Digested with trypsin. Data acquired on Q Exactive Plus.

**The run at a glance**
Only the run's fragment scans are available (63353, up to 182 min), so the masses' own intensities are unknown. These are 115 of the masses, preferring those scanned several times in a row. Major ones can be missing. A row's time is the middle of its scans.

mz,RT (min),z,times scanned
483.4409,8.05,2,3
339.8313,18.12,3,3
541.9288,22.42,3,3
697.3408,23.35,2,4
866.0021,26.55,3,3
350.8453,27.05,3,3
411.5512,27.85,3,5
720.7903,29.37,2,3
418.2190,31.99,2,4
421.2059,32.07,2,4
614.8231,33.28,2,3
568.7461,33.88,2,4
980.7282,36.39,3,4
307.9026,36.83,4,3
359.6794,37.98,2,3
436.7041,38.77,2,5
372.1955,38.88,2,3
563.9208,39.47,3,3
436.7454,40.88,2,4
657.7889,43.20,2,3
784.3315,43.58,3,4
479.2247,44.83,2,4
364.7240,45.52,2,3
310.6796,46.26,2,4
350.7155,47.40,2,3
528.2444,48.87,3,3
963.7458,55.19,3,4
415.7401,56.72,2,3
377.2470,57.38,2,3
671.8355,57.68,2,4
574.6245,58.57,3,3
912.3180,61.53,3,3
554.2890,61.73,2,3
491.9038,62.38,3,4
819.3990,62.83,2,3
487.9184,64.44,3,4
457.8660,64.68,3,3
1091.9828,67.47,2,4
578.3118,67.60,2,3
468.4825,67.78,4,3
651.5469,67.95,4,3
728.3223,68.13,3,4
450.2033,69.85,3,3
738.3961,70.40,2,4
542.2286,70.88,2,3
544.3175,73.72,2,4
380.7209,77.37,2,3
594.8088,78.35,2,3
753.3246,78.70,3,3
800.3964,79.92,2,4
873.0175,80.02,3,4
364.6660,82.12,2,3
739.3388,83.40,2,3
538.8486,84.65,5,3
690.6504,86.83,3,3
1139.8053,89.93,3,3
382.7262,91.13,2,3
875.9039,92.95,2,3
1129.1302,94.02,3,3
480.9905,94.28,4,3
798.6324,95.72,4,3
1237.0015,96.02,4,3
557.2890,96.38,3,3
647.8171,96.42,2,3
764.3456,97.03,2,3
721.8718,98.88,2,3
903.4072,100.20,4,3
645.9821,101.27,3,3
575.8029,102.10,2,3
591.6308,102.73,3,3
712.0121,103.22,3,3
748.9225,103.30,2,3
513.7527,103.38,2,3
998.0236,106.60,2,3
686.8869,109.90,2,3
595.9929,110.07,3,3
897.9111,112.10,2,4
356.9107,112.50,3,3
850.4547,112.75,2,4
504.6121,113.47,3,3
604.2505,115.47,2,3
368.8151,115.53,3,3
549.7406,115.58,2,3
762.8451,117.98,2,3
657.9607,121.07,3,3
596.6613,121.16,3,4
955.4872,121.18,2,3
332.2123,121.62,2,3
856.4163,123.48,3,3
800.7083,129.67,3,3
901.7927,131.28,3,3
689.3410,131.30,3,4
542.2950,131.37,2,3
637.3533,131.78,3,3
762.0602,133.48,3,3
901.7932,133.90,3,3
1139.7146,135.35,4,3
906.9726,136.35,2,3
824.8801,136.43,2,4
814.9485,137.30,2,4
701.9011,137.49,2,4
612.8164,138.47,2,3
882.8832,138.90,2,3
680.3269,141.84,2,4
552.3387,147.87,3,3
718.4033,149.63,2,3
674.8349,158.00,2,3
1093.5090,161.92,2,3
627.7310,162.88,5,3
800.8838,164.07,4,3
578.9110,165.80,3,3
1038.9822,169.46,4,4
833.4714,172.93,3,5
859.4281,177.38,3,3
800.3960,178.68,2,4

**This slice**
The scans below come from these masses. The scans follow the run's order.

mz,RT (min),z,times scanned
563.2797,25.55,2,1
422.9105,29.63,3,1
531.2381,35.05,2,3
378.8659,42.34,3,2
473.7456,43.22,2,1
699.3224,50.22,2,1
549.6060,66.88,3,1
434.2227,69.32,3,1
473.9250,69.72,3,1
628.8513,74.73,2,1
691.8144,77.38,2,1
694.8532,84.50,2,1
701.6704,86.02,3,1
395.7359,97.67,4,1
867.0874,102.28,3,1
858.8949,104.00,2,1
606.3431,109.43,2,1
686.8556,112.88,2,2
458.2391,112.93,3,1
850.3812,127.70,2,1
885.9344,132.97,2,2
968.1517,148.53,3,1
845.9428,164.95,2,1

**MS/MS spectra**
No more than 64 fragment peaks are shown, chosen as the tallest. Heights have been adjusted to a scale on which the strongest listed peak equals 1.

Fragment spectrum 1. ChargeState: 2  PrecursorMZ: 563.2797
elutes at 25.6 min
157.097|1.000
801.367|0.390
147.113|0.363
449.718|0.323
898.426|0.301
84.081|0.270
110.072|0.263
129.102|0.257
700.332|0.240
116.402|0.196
Interpretation: VGAPTHDDVSK (99%)
Fragment annotation: imm K-NH3 (84.081), imm H (110.072), a2 (129.102), y1 (147.113), b2 (157.097), y8++ (449.718), y6 (700.332), y7 (801.367), y8 (898.426)

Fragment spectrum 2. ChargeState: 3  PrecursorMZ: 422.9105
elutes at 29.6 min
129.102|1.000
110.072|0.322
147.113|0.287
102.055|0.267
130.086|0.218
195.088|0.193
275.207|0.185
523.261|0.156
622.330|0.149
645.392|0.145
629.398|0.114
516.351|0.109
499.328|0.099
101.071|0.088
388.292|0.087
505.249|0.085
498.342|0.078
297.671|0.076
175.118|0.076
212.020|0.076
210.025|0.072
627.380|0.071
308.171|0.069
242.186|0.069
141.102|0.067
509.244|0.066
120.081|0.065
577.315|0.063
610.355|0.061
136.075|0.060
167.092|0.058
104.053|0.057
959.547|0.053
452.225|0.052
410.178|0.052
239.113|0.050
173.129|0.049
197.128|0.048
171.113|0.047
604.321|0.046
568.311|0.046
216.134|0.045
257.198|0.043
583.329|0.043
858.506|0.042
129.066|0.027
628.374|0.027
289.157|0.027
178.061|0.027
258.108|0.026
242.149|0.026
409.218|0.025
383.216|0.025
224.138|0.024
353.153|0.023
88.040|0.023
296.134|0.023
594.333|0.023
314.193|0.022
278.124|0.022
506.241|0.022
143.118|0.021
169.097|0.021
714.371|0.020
Interpretation: LGHTNVEQIKK (99%)
Fragment annotation: imm Q (101.071), imm E (102.055), imm H (110.072), y1-H2O (129.102), y1-NH3 (130.086), a2 (143.118), y1 (147.113), int GH-CO (167.092), b2 (171.113), int GH (195.088), int HT (239.113), int QI (242.149), int IK (242.186), y2-H2O (257.198), int EQ (258.108), y2 (275.207), int GHT-H2O (278.124), int GHT (296.134), b3 (308.171), y5-H2O++ (314.193), y3 (388.292), b4 (409.218), int GHTN (410.178), int HTNV (452.225), y4-H2O (498.342), y4-NH3 (499.328), b5-H2O (505.249), y4 (516.351), b5 (523.261), y10-H2O++ (568.311), y10++ (577.315), a6 (594.333), b6-H2O (604.321), b6 (622.330), y5-H2O (627.380), y5 (645.392), y7 (858.506), y8 (959.547)

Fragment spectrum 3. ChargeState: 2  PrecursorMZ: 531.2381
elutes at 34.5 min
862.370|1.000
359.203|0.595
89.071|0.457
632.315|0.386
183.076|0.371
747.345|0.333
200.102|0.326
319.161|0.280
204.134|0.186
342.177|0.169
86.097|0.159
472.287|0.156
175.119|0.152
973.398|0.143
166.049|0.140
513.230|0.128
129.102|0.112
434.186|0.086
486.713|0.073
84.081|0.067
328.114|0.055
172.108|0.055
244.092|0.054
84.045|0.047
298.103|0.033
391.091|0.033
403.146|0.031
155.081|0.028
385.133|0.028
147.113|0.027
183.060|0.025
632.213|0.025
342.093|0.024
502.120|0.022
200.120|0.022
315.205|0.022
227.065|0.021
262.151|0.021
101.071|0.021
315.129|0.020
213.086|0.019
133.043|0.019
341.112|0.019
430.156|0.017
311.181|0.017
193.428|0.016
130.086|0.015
Interpretation: AQDDC[Carbamidomethyl]LPSR (99%)
Fragment annotation: imm Q-NH3 (84.045), imm L/I (86.097), imm Q (101.071), imm C(cam) (133.043), a2 (172.108), y1 (175.119), b2-NH3 (183.076), b2 (200.102), int QD (244.092), y2 (262.151), b3-NH3 (298.103), b3 (315.129), y3-NH3 (342.177), y3 (359.203), int DDC[Carbamidomethyl] (391.091), b4 (430.156), y4 (472.287), y8-H2O++ (486.713), y5 (632.315), y6 (747.345), y7 (862.370), y8-NH3 (973.398)

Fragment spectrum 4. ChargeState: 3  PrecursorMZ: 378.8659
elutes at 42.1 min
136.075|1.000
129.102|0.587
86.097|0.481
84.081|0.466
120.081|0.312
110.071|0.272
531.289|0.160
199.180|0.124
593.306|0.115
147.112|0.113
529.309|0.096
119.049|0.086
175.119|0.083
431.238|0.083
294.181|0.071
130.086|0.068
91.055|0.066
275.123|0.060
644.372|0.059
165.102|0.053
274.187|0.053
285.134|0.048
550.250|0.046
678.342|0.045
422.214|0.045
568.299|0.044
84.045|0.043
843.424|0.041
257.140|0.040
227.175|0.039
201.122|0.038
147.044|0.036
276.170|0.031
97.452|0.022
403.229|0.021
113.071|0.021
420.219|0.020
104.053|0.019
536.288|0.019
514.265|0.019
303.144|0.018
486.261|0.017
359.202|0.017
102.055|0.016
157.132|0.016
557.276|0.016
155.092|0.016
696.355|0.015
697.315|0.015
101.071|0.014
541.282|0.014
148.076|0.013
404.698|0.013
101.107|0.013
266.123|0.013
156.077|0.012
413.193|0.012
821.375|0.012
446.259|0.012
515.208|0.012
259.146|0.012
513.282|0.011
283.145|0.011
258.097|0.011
Interpretation: YKFQHHFK (99%)
Fragment annotation: imm Q-NH3 (84.045), imm K-NH3 (84.081), imm Q (101.071), imm K (101.107), imm H (110.071), imm F (120.081), y1-H2O (129.102), y1-NH3 (130.086), imm Y (136.075), y1 (147.112), y2-H2O (276.170), y2 (294.181), int FQH (413.193), y6++ (422.214), y3 (431.238), y7++ (486.261), int FQHH (550.250), y4 (568.299), y5 (696.355), y6 (843.424)

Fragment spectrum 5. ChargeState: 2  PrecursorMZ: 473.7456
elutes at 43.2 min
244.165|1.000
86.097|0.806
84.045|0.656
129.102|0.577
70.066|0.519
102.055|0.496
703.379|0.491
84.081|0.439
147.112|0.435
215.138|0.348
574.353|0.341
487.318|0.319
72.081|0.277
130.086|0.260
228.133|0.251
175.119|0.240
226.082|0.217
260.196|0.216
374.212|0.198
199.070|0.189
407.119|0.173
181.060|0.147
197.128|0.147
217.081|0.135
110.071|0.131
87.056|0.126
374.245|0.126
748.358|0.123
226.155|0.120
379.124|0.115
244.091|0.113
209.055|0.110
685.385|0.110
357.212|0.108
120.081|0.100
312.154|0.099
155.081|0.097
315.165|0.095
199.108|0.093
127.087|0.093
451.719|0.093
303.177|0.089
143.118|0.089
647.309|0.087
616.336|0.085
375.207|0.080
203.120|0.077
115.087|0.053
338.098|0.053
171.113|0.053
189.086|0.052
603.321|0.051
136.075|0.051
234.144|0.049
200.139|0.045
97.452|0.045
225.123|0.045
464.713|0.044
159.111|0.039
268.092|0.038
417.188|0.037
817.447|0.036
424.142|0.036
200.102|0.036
Interpretation: ENESLNIK (99%)
Fragment annotation: imm E-H2O (84.045), imm K-NH3 (84.081), imm L/I (86.097), imm N (87.056), a1 (102.055), y1-H2O (129.102), y1-NH3 (130.086), y1 (147.112), b2-H2O (226.082), b2 (244.091), y4++ (244.165), y2 (260.196), int SLN (315.165), y3-NH3 (357.212), y3 (374.245), y4 (487.318), y5 (574.353), y6-H2O (685.385), y7 (817.447)

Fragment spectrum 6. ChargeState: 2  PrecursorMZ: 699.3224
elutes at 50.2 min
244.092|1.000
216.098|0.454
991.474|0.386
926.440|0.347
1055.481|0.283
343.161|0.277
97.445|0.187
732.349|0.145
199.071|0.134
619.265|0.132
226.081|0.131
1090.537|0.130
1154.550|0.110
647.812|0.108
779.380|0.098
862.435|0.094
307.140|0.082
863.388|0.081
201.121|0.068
Interpretation: NEVEFNNGM[Oxidation]TVK (90%)
Fragment annotation: a2 (216.098), b2-H2O (226.081), b2 (244.092), b3 (343.161), y8 (926.440), y9 (1055.481), y10 (1154.550)

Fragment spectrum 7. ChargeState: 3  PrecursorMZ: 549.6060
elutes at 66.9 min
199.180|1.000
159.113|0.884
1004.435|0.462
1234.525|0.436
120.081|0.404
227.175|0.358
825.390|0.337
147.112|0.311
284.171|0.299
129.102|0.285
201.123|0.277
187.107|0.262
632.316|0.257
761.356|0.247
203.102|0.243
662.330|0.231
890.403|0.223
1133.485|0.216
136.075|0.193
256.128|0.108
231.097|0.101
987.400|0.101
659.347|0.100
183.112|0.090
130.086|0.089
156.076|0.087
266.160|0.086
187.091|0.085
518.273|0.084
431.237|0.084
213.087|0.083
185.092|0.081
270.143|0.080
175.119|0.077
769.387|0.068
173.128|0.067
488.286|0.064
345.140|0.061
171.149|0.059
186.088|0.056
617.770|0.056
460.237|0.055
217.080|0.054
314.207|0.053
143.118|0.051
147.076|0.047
Interpretation: ILSVTENEENSFHK (99%)
Fragment annotation: imm F (120.081), y1-H2O (129.102), y1-NH3 (130.086), y1 (147.112), int SV-CO (159.113), int LS-CO (173.128), int LS-H2O (183.112), int SV (187.107), a2 (199.180), int LS (201.123), int TE-CO (203.102), int TE-H2O (213.087), b2 (227.175), int TE (231.097), y2-H2O (266.160), y2 (284.171), b3 (314.207), int TEN (345.140), y3 (431.237), y4 (518.273), y10++ (617.770), y5 (632.316), y6 (761.356), y7 (890.403), y8 (1004.435), y9 (1133.485), y10 (1234.525)

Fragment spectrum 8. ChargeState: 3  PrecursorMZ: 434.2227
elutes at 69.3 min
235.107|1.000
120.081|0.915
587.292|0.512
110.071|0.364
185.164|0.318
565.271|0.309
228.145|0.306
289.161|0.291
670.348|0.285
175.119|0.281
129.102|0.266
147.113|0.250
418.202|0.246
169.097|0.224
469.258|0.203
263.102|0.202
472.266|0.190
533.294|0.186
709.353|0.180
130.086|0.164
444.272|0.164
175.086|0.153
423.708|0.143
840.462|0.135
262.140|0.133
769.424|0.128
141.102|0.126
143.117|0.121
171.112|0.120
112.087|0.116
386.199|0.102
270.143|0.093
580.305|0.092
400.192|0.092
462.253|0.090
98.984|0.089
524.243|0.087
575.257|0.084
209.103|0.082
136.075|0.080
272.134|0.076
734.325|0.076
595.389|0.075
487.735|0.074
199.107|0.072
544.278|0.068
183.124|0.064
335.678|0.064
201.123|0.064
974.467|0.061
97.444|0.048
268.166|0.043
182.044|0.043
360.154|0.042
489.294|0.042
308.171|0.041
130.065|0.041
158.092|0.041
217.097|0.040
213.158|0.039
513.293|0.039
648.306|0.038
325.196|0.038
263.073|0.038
Interpretation: DFTPAVHASLDK (99%)
Fragment annotation: imm H (110.071), imm F (120.081), y1-H2O (129.102), y1-NH3 (130.086), int PA-CO (141.102), int AV-CO (143.117), y1 (147.113), int PA (169.097), int AV (171.112), int TP (199.107), int SL (201.123), int HA (209.103), a2 (235.107), y2 (262.140), b2 (263.102), int PAV (268.166), int TPA (270.143), int AVH (308.171), y6++ (335.678), y4 (462.253), y9++ (469.258), y5 (533.294), y6 (670.348), y7 (769.424), y8 (840.462)

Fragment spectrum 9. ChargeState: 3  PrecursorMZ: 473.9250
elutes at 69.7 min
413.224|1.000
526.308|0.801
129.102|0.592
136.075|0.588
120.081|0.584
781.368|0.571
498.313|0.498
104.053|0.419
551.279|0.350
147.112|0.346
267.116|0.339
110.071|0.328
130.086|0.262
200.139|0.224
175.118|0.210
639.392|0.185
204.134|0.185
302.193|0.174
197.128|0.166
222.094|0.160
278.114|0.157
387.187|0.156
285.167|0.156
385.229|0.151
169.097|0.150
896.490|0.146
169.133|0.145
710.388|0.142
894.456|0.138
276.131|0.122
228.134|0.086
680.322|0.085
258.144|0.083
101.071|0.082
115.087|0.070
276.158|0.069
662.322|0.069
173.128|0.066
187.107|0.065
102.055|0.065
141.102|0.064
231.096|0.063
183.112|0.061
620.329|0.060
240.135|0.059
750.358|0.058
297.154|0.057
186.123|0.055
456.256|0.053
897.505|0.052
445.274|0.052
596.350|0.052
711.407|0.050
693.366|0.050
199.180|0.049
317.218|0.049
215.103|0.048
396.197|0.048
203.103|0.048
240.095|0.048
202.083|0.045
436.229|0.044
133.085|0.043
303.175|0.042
Interpretation: RQQILTEFQEK (99%)
Fragment annotation: imm Q (101.071), imm E (102.055), imm F (120.081), y1-H2O (129.102), y1-NH3 (130.086), y1 (147.112), int TE-CO (203.103), int TE (231.096), y2-H2O (258.144), int FQ (276.131), y2 (276.158), b2 (285.167), a3 (385.229), y3-NH3 (387.187), b3-NH3 (396.197), b3 (413.224), a4 (498.313), b4 (526.308), y4 (551.279), b5 (639.392), y5 (680.322), y6 (781.368), y7 (894.456)

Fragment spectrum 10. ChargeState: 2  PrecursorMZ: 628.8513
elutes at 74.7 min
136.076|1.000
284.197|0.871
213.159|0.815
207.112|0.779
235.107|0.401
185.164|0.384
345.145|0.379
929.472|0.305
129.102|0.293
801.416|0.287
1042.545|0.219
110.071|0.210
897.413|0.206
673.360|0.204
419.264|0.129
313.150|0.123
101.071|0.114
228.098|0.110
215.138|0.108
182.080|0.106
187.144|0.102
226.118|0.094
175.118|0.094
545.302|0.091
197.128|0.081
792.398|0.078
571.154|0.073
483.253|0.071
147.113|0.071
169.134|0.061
Interpretation: LTIQQQLEQR (99%)
Fragment annotation: imm Q (101.071), y1 (175.118), a2 (187.144), b2-H2O (197.128), b2 (215.138), y4 (545.302), y5 (673.360), y6 (801.416), y7 (929.472)

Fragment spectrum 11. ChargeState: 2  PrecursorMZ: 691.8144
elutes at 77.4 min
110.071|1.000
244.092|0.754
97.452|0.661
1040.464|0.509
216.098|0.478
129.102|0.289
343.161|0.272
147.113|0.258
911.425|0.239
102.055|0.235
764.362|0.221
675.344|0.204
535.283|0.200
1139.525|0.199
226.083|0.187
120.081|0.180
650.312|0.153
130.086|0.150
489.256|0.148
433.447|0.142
Against scan 6, the neutral mass is about 15.02 Da lighter. Shared peaks include that scan's b2 and b3. Moved by the same mass: that scan's y8 to 911.425, y9 to 1040.464, y10 to 1139.525.
Interpretation: NEVEFNN[Deamidated]GMTVK (95%)
Fragment annotation: imm E (102.055), imm F (120.081), y1-H2O (129.102), y1-NH3 (130.086), y1 (147.113), a2 (216.098), b2-H2O (226.083), b2 (244.092), b3 (343.161), y5 (535.283), y6 (650.312), y7 (764.362), y8 (911.425), y9 (1040.464), y10 (1139.525)

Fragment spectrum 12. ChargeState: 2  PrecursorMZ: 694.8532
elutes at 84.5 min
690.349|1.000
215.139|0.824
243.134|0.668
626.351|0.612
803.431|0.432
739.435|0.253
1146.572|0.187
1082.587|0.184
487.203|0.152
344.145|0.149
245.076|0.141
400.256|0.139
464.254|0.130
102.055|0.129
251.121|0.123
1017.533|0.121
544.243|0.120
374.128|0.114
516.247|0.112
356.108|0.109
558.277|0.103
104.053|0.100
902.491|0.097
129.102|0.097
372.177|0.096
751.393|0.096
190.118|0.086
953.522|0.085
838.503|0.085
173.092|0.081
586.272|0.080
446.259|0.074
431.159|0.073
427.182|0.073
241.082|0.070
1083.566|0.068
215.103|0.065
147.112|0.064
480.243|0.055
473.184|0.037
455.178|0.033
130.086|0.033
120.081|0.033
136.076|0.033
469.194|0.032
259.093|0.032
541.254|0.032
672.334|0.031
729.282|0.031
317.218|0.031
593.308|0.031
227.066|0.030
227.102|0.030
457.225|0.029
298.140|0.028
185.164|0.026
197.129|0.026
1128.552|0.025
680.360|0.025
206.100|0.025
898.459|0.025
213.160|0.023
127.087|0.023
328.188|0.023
Interpretation: LEEDVLPEM[Oxidation]GIK (99%)
Fragment annotation: imm E (102.055), imm M (104.053), y1-H2O (129.102), y1-NH3 (130.086), y1 (147.112), int VL-CO (185.164), int VL (213.160), int DV (215.103), a2 (215.139), int ED-H2O (227.066), int PE (227.102), int EE-H2O (241.082), b2 (243.134), int ED (245.076), int EE (259.093), y3 (317.218), int DVL (328.188), int EDV (344.145), b3 (372.177), y4-CH4SO (400.256), int PEM[Oxidation]G (431.159), y4 (464.254), b4-H2O (469.194), int EEDV (473.184), b4 (487.203), int PEM[Oxidation]GI (544.243), a5 (558.277), b5 (586.272), y6-CH4SO (626.351), y6-H2O (672.334), y6 (690.349), y7-CH4SO (739.435), y7 (803.431), y8-CH4SO (838.503), y9 (1017.533), y10-H2O (1128.552), y10 (1146.572)

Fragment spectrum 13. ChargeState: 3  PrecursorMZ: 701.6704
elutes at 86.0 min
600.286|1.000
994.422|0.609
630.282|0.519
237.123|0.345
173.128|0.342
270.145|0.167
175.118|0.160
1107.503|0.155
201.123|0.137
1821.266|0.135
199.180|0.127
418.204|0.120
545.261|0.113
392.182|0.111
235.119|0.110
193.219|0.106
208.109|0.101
Interpretation: ISSLISEEHLSNYPDQDR (90%)
Fragment annotation: a2 (173.128), y1 (175.118), b2 (201.123), b3-H2O (270.145), y3 (418.204), y5 (630.282), y8 (994.422), y9 (1107.503)

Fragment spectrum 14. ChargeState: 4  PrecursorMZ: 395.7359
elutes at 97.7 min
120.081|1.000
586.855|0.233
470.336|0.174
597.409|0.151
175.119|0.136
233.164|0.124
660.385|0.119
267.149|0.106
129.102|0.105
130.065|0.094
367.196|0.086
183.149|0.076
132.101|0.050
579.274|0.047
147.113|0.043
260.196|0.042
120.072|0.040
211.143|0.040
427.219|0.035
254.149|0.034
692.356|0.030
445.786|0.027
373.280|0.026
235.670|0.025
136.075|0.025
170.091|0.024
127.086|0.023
Interpretation: LFFGPQHRPVILR (85%); or something else (15%)
Fragment annotation: imm F (120.081), y1 (175.119), a2 (233.164), y7++ (445.786), y10++ (586.855), y5 (597.409), y11++ (660.385)

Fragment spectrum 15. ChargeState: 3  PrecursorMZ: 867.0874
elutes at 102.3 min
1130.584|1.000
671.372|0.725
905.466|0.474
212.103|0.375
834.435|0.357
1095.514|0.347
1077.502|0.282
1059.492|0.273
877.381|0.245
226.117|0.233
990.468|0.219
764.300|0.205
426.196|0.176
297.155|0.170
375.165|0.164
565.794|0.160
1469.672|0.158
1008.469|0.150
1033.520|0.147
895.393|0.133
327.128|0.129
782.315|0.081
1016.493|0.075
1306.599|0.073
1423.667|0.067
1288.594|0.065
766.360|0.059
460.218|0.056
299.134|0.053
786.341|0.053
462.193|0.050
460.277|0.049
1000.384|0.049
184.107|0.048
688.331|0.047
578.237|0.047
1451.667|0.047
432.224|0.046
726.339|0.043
Interpretation: EPTMHGEILSPNYPQAYPNDVVK (99%)
Fragment annotation: int PN-CO (184.107), int PN (212.103), int PQ (226.117), int PQA (297.155), int SPN (299.134), int PND (327.128), int PNY (375.165), int PNDV (426.196), int YPQA (460.218), y4 (460.277), y10++ (565.794), b5-H2O (578.237), y6 (671.372), b13-H2O++ (726.339), b7-H2O (764.300), b7 (782.315), y7 (834.435), b8-H2O (877.381), b8 (895.393), y8 (905.466), b9-H2O (990.468), b9 (1008.469), y9-NH3 (1016.493), y9 (1033.520), b10-H2O (1077.502), b10 (1095.514), y10 (1130.584), b12-H2O (1288.594), b12 (1306.599), b13-H2O (1451.667), b13 (1469.672)

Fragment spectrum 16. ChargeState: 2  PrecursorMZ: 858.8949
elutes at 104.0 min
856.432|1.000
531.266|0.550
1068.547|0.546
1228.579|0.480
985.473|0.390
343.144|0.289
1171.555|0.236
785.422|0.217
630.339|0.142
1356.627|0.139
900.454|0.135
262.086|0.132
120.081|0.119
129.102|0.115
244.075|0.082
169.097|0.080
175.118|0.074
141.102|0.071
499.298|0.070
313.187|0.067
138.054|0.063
Interpretation: C[Carbamidomethyl]TVQGWEPEVPC[Carbamidomethyl]VR (99%)
Fragment annotation: y1 (175.118), b2-H2O (244.075), b2 (262.086), b3-H2O (343.144), y4 (531.266), y5 (630.339), y7 (856.432), y8 (985.473), y9 (1171.555), y10 (1228.579), y11 (1356.627)

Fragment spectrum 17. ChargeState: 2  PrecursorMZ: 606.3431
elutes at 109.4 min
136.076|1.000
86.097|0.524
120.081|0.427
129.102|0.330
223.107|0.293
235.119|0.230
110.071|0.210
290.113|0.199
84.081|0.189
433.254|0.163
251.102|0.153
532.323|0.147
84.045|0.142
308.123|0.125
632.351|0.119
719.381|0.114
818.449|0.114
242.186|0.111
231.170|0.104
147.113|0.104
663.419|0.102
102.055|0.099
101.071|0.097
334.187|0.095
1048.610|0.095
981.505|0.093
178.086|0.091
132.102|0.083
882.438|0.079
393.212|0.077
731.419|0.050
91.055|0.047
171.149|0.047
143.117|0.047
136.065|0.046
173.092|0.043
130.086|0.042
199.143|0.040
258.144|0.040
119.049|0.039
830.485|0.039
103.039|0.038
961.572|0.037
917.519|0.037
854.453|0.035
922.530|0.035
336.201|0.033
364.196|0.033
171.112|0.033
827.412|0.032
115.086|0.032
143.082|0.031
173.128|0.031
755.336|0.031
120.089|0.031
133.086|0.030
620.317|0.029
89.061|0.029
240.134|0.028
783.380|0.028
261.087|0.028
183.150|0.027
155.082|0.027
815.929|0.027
Interpretation: YSGLQPHVVVL (99%)
Fragment annotation: imm Q-NH3 (84.045), imm L/I (86.097), imm Q (101.071), imm H (110.071), y1 (132.102), imm Y (136.076), int GL-CO (143.117), int GL (171.112), int VV-CO (171.149), int VV (199.143), a2 (223.107), y2 (231.170), int PH (235.119), int SGL-H2O (240.134), b2 (251.102), int SGL (258.144), b3-H2O (290.113), b3 (308.123), int PHV (334.187), int HVV (336.201), int PHVV (433.254), int PHVVV (532.323), y6 (663.419), b7 (783.380), a8 (854.453), b8 (882.438), y9 (961.572), b9 (981.505), y10 (1048.610)

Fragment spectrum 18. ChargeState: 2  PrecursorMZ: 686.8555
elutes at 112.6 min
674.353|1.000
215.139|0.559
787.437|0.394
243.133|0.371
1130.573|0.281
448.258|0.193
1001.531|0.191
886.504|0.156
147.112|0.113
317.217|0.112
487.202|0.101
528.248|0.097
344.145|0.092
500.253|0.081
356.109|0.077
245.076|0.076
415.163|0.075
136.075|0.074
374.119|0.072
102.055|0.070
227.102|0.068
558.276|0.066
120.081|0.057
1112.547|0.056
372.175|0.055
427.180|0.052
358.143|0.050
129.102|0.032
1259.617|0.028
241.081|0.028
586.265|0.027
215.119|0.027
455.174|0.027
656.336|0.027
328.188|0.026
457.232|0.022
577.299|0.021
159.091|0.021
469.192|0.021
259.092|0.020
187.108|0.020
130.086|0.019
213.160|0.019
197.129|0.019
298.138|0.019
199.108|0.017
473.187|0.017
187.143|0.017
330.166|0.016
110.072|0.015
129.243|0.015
Relative to scan 12, the neutral mass is about 16.00 Da lighter. The peaks in common include that scan's b2, b3, b4, b5, y1 and y3. Moved by the same mass: scan 12's y4 to 448.258, y6 to 674.353, y7 to 787.437, y9 to 1001.531, y10 to 1130.573.
Interpretation: LEEDVLPEMGIK (99%)
Fragment annotation: imm E (102.055), y1-H2O (129.102), y1-NH3 (130.086), y1 (147.112), int PE-CO (199.108), int VL (213.160), a2 (215.139), int PE (227.102), int EE-H2O (241.081), b2 (243.133), int ED (245.076), int EE (259.092), y3 (317.217), int DVL (328.188), int EDV (344.145), int EED-H2O (356.109), int PEM (358.143), b3 (372.175), int EED (374.119), int PEMG (415.163), y4 (448.258), int EDVL (457.232), b4-H2O (469.192), int EEDV (473.187), b4 (487.202), int PEMGI (528.248), a5 (558.276), y5 (577.299), b5 (586.265), y6-H2O (656.336), y6 (674.353), y7 (787.437), y8 (886.504), y9 (1001.531), y10 (1130.573), y11 (1259.617)

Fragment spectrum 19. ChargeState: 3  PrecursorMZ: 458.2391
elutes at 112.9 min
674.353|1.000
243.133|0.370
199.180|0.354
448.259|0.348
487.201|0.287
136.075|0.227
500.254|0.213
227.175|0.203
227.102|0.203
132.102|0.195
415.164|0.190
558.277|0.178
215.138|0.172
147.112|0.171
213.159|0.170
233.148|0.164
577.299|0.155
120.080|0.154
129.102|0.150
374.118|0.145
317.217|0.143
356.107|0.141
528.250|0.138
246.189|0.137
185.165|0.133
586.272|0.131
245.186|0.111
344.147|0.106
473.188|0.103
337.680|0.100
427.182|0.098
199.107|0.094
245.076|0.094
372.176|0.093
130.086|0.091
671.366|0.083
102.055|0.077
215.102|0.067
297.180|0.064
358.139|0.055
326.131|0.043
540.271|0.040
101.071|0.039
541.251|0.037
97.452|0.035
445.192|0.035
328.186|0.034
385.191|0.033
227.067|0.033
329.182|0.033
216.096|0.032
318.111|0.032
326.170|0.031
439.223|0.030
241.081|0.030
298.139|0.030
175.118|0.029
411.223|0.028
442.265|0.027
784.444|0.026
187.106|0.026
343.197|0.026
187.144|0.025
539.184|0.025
The same neutral mass as scan 18, in a different charge state and at about the same time. Recurring here: that scan's b3, b4, b5, y1, y3, y4, y5 and y6.
Interpretation: LEEDVLPEMGIK (99%)
Fragment annotation: imm E (102.055), y1-H2O (129.102), y1-NH3 (130.086), y1 (147.112), a2 (215.138), b2 (243.133), y3 (317.217), int EMG (318.111), int EDV-H2O (326.131), int DVL (328.186), y6++ (337.680), int EDV (344.147), int EED-H2O (356.107), b3 (372.176), int EED (374.118), int PEMG (415.164), y4 (448.259), int EEDV (473.188), b4 (487.201), int PEMGI (528.250), a5 (558.277), y5 (577.299), b5 (586.272), y6 (674.353)

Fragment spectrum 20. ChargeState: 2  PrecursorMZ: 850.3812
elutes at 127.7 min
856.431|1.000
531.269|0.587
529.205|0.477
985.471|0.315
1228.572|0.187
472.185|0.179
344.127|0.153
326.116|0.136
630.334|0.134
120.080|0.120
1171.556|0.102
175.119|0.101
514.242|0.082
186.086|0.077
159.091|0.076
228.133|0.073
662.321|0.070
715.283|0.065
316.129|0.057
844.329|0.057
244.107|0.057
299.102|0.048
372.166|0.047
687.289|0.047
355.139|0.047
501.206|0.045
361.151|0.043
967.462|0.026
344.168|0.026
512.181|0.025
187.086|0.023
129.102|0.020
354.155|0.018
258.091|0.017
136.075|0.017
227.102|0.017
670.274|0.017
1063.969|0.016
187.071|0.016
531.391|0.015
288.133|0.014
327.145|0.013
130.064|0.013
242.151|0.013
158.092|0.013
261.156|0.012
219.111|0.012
Relative to scan 16, the neutral mass is about 17.03 Da lighter. The peaks in common include scan 16's y1, y4, y5, y7, y8, y9 and y10.
Interpretation: C[Pyro-carbamidomethyl]TVQGWEPEVPC[Carbamidomethyl]VR (70%); or something else (30%)
Fragment annotation: y1-NH3 (158.092), imm W (159.091), y1 (175.119), int QG (186.086), int EP (227.102), int VQ (228.133), int GW (244.107), int PC[Carbamidomethyl] (258.091), a3 (316.129), b3-H2O (326.116), b3 (344.127), int QGW (372.166), b4 (472.185), int QGWE (501.206), b5-NH3 (512.181), y4-NH3 (514.242), b5 (529.205), y4 (531.269), y5 (630.334), a6 (687.289), b6 (715.283), b7 (844.329), y7 (856.431), y8-H2O (967.462), y8 (985.471), y9 (1171.556), y10 (1228.572)

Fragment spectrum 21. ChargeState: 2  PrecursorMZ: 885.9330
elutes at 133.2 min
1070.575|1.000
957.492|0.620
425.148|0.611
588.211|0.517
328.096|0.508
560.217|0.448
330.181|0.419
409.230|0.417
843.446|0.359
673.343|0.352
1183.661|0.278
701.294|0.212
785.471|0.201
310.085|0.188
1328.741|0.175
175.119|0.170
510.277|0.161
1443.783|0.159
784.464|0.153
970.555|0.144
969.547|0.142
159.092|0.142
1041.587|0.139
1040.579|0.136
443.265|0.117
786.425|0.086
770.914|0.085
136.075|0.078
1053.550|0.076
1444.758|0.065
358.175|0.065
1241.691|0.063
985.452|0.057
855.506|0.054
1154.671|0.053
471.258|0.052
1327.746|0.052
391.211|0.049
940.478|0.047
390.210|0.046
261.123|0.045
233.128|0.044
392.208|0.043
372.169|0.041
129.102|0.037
Interpretation: C[Pyro-carbamidomethyl]SPPYILNGIYTPHR (75%); or something else (25%)
Fragment annotation: imm Y (136.075), y1 (175.119), int PY-CO (233.128), int PY (261.123), b3-H2O (310.085), b3 (328.096), int PPY (358.175), y3-NH3 (392.208), y3 (409.230), b4 (425.148), int PPYI (471.258), y4 (510.277), a5 (560.217), b5 (588.211), y5 (673.343), b6 (701.294), y13++ (770.914), y6 (786.425), y7 (843.446), y8 (957.492), b9 (985.452), y9-NH3 (1053.550), y9 (1070.575), y10 (1183.661), y12 (1443.783)

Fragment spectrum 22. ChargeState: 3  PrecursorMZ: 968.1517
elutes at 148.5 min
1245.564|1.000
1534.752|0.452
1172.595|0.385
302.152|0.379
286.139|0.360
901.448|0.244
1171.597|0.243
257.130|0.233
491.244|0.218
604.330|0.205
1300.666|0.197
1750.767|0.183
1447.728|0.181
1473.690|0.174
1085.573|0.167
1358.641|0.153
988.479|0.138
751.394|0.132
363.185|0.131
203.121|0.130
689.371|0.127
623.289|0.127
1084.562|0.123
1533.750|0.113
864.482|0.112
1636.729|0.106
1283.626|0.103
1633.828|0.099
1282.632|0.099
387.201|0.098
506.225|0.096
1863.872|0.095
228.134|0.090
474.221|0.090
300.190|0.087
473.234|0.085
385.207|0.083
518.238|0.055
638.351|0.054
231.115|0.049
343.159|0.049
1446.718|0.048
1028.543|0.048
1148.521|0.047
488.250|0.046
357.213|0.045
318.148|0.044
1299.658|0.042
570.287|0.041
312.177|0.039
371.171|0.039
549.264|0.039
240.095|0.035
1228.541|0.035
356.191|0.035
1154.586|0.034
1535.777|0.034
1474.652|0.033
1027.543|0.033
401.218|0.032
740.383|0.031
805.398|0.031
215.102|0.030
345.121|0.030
Interpretation: GIDVQQVSLVINYDLPC[Carbamidomethyl]SPDTYIHR (99%)
Fragment annotation: b3 (286.139), int VSL (300.190), y2 (312.177), int DVQ (343.159), int PC[Carbamidomethyl]S (345.121), int VQQ (356.191), a4 (357.213), int LPC[Carbamidomethyl] (371.171), b4 (385.207), int INYD (506.225), y10++ (623.289), y5 (689.371), b7 (740.383), y7 (901.448), y8 (988.479), y9 (1148.521), y10-NH3 (1228.541), y10 (1245.564), y22-NH3++ (1300.666), y11 (1358.641), y12 (1473.690), y13 (1636.729), y14 (1750.767), y15 (1863.872)

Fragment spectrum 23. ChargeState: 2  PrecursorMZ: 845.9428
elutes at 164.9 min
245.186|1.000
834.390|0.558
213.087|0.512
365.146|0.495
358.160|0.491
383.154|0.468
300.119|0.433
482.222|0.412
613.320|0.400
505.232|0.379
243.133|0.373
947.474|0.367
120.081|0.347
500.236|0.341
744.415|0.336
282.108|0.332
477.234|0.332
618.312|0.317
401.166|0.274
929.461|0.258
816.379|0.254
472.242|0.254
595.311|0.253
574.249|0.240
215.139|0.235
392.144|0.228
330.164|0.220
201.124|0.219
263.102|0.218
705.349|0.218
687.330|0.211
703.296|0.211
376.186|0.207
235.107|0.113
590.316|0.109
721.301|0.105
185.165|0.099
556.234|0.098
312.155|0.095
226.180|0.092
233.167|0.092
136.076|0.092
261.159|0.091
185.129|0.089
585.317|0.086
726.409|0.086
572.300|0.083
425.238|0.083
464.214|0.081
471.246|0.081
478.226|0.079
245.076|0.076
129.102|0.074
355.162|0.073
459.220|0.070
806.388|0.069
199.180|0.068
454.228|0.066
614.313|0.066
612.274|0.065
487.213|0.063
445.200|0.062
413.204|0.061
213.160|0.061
Interpretation: IEDFLSELPDSTVLL (99%)
Fragment annotation: imm F (120.081), int VL-CO (185.165), int LS (201.124), int PD (213.087), int VL (213.160), a2 (215.139), int FL-CO (233.167), int DF-CO (235.107), b2 (243.133), int ED (245.076), y2 (245.186), int FL (261.159), int DF (263.102), int PDS-H2O (282.108), int PDS (300.119), a3 (330.164), b3 (358.160), int DFL (376.186), int EDF (392.144), int PDST (401.166), int LPDS (413.204), a4 (477.234), b4-H2O (487.213), int PDSTV (500.236), b4 (505.232), a5 (590.316), int PDSTVL (613.320), b5 (618.312), b6-H2O (687.330), b6 (705.349), y7-H2O (726.409), y7 (744.415), b7-H2O (816.379), b7 (834.390), b8-H2O (929.461), b8 (947.474)

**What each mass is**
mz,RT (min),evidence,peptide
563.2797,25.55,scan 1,VGAPTHDDVSK
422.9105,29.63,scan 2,LGHTNVEQIKK
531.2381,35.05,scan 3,AQDDC[Carbamidomethyl]LPSR
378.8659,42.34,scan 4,YKFQHHFK
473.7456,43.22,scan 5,ENESLNIK
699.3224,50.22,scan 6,NEVEFNNGM[Oxidation]TVK
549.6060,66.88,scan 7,ILSVTENEENSFHK
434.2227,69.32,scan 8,DFTPAVHASLDK
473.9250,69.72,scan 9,RQQILTEFQEK
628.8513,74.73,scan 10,LTIQQQLEQR
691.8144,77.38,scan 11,NEVEFNN[Deamidated]GMTVK
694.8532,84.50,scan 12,LEEDVLPEM[Oxidation]GIK
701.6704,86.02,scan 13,ISSLISEEHLSNYPDQDR
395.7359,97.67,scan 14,LFFGPQHRPVILR
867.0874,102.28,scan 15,EPTMHGEILSPNYPQAYPNDVVK
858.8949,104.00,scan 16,C[Carbamidomethyl]TVQGWEPEVPC[Carbamidomethyl]VR
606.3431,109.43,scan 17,YSGLQPHVVVL
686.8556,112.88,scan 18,LEEDVLPEMGIK
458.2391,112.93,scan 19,LEEDVLPEMGIK
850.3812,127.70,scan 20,C[Pyro-carbamidomethyl]TVQGWEPEVPC[Carbamidomethyl]VR (uncertain)
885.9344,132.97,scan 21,C[Pyro-carbamidomethyl]SPPYILNGIYTPHR (uncertain)
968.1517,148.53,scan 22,GIDVQQVSLVINYDLPC[Carbamidomethyl]SPDTYIHR
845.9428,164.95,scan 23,IEDFLSELPDSTVLL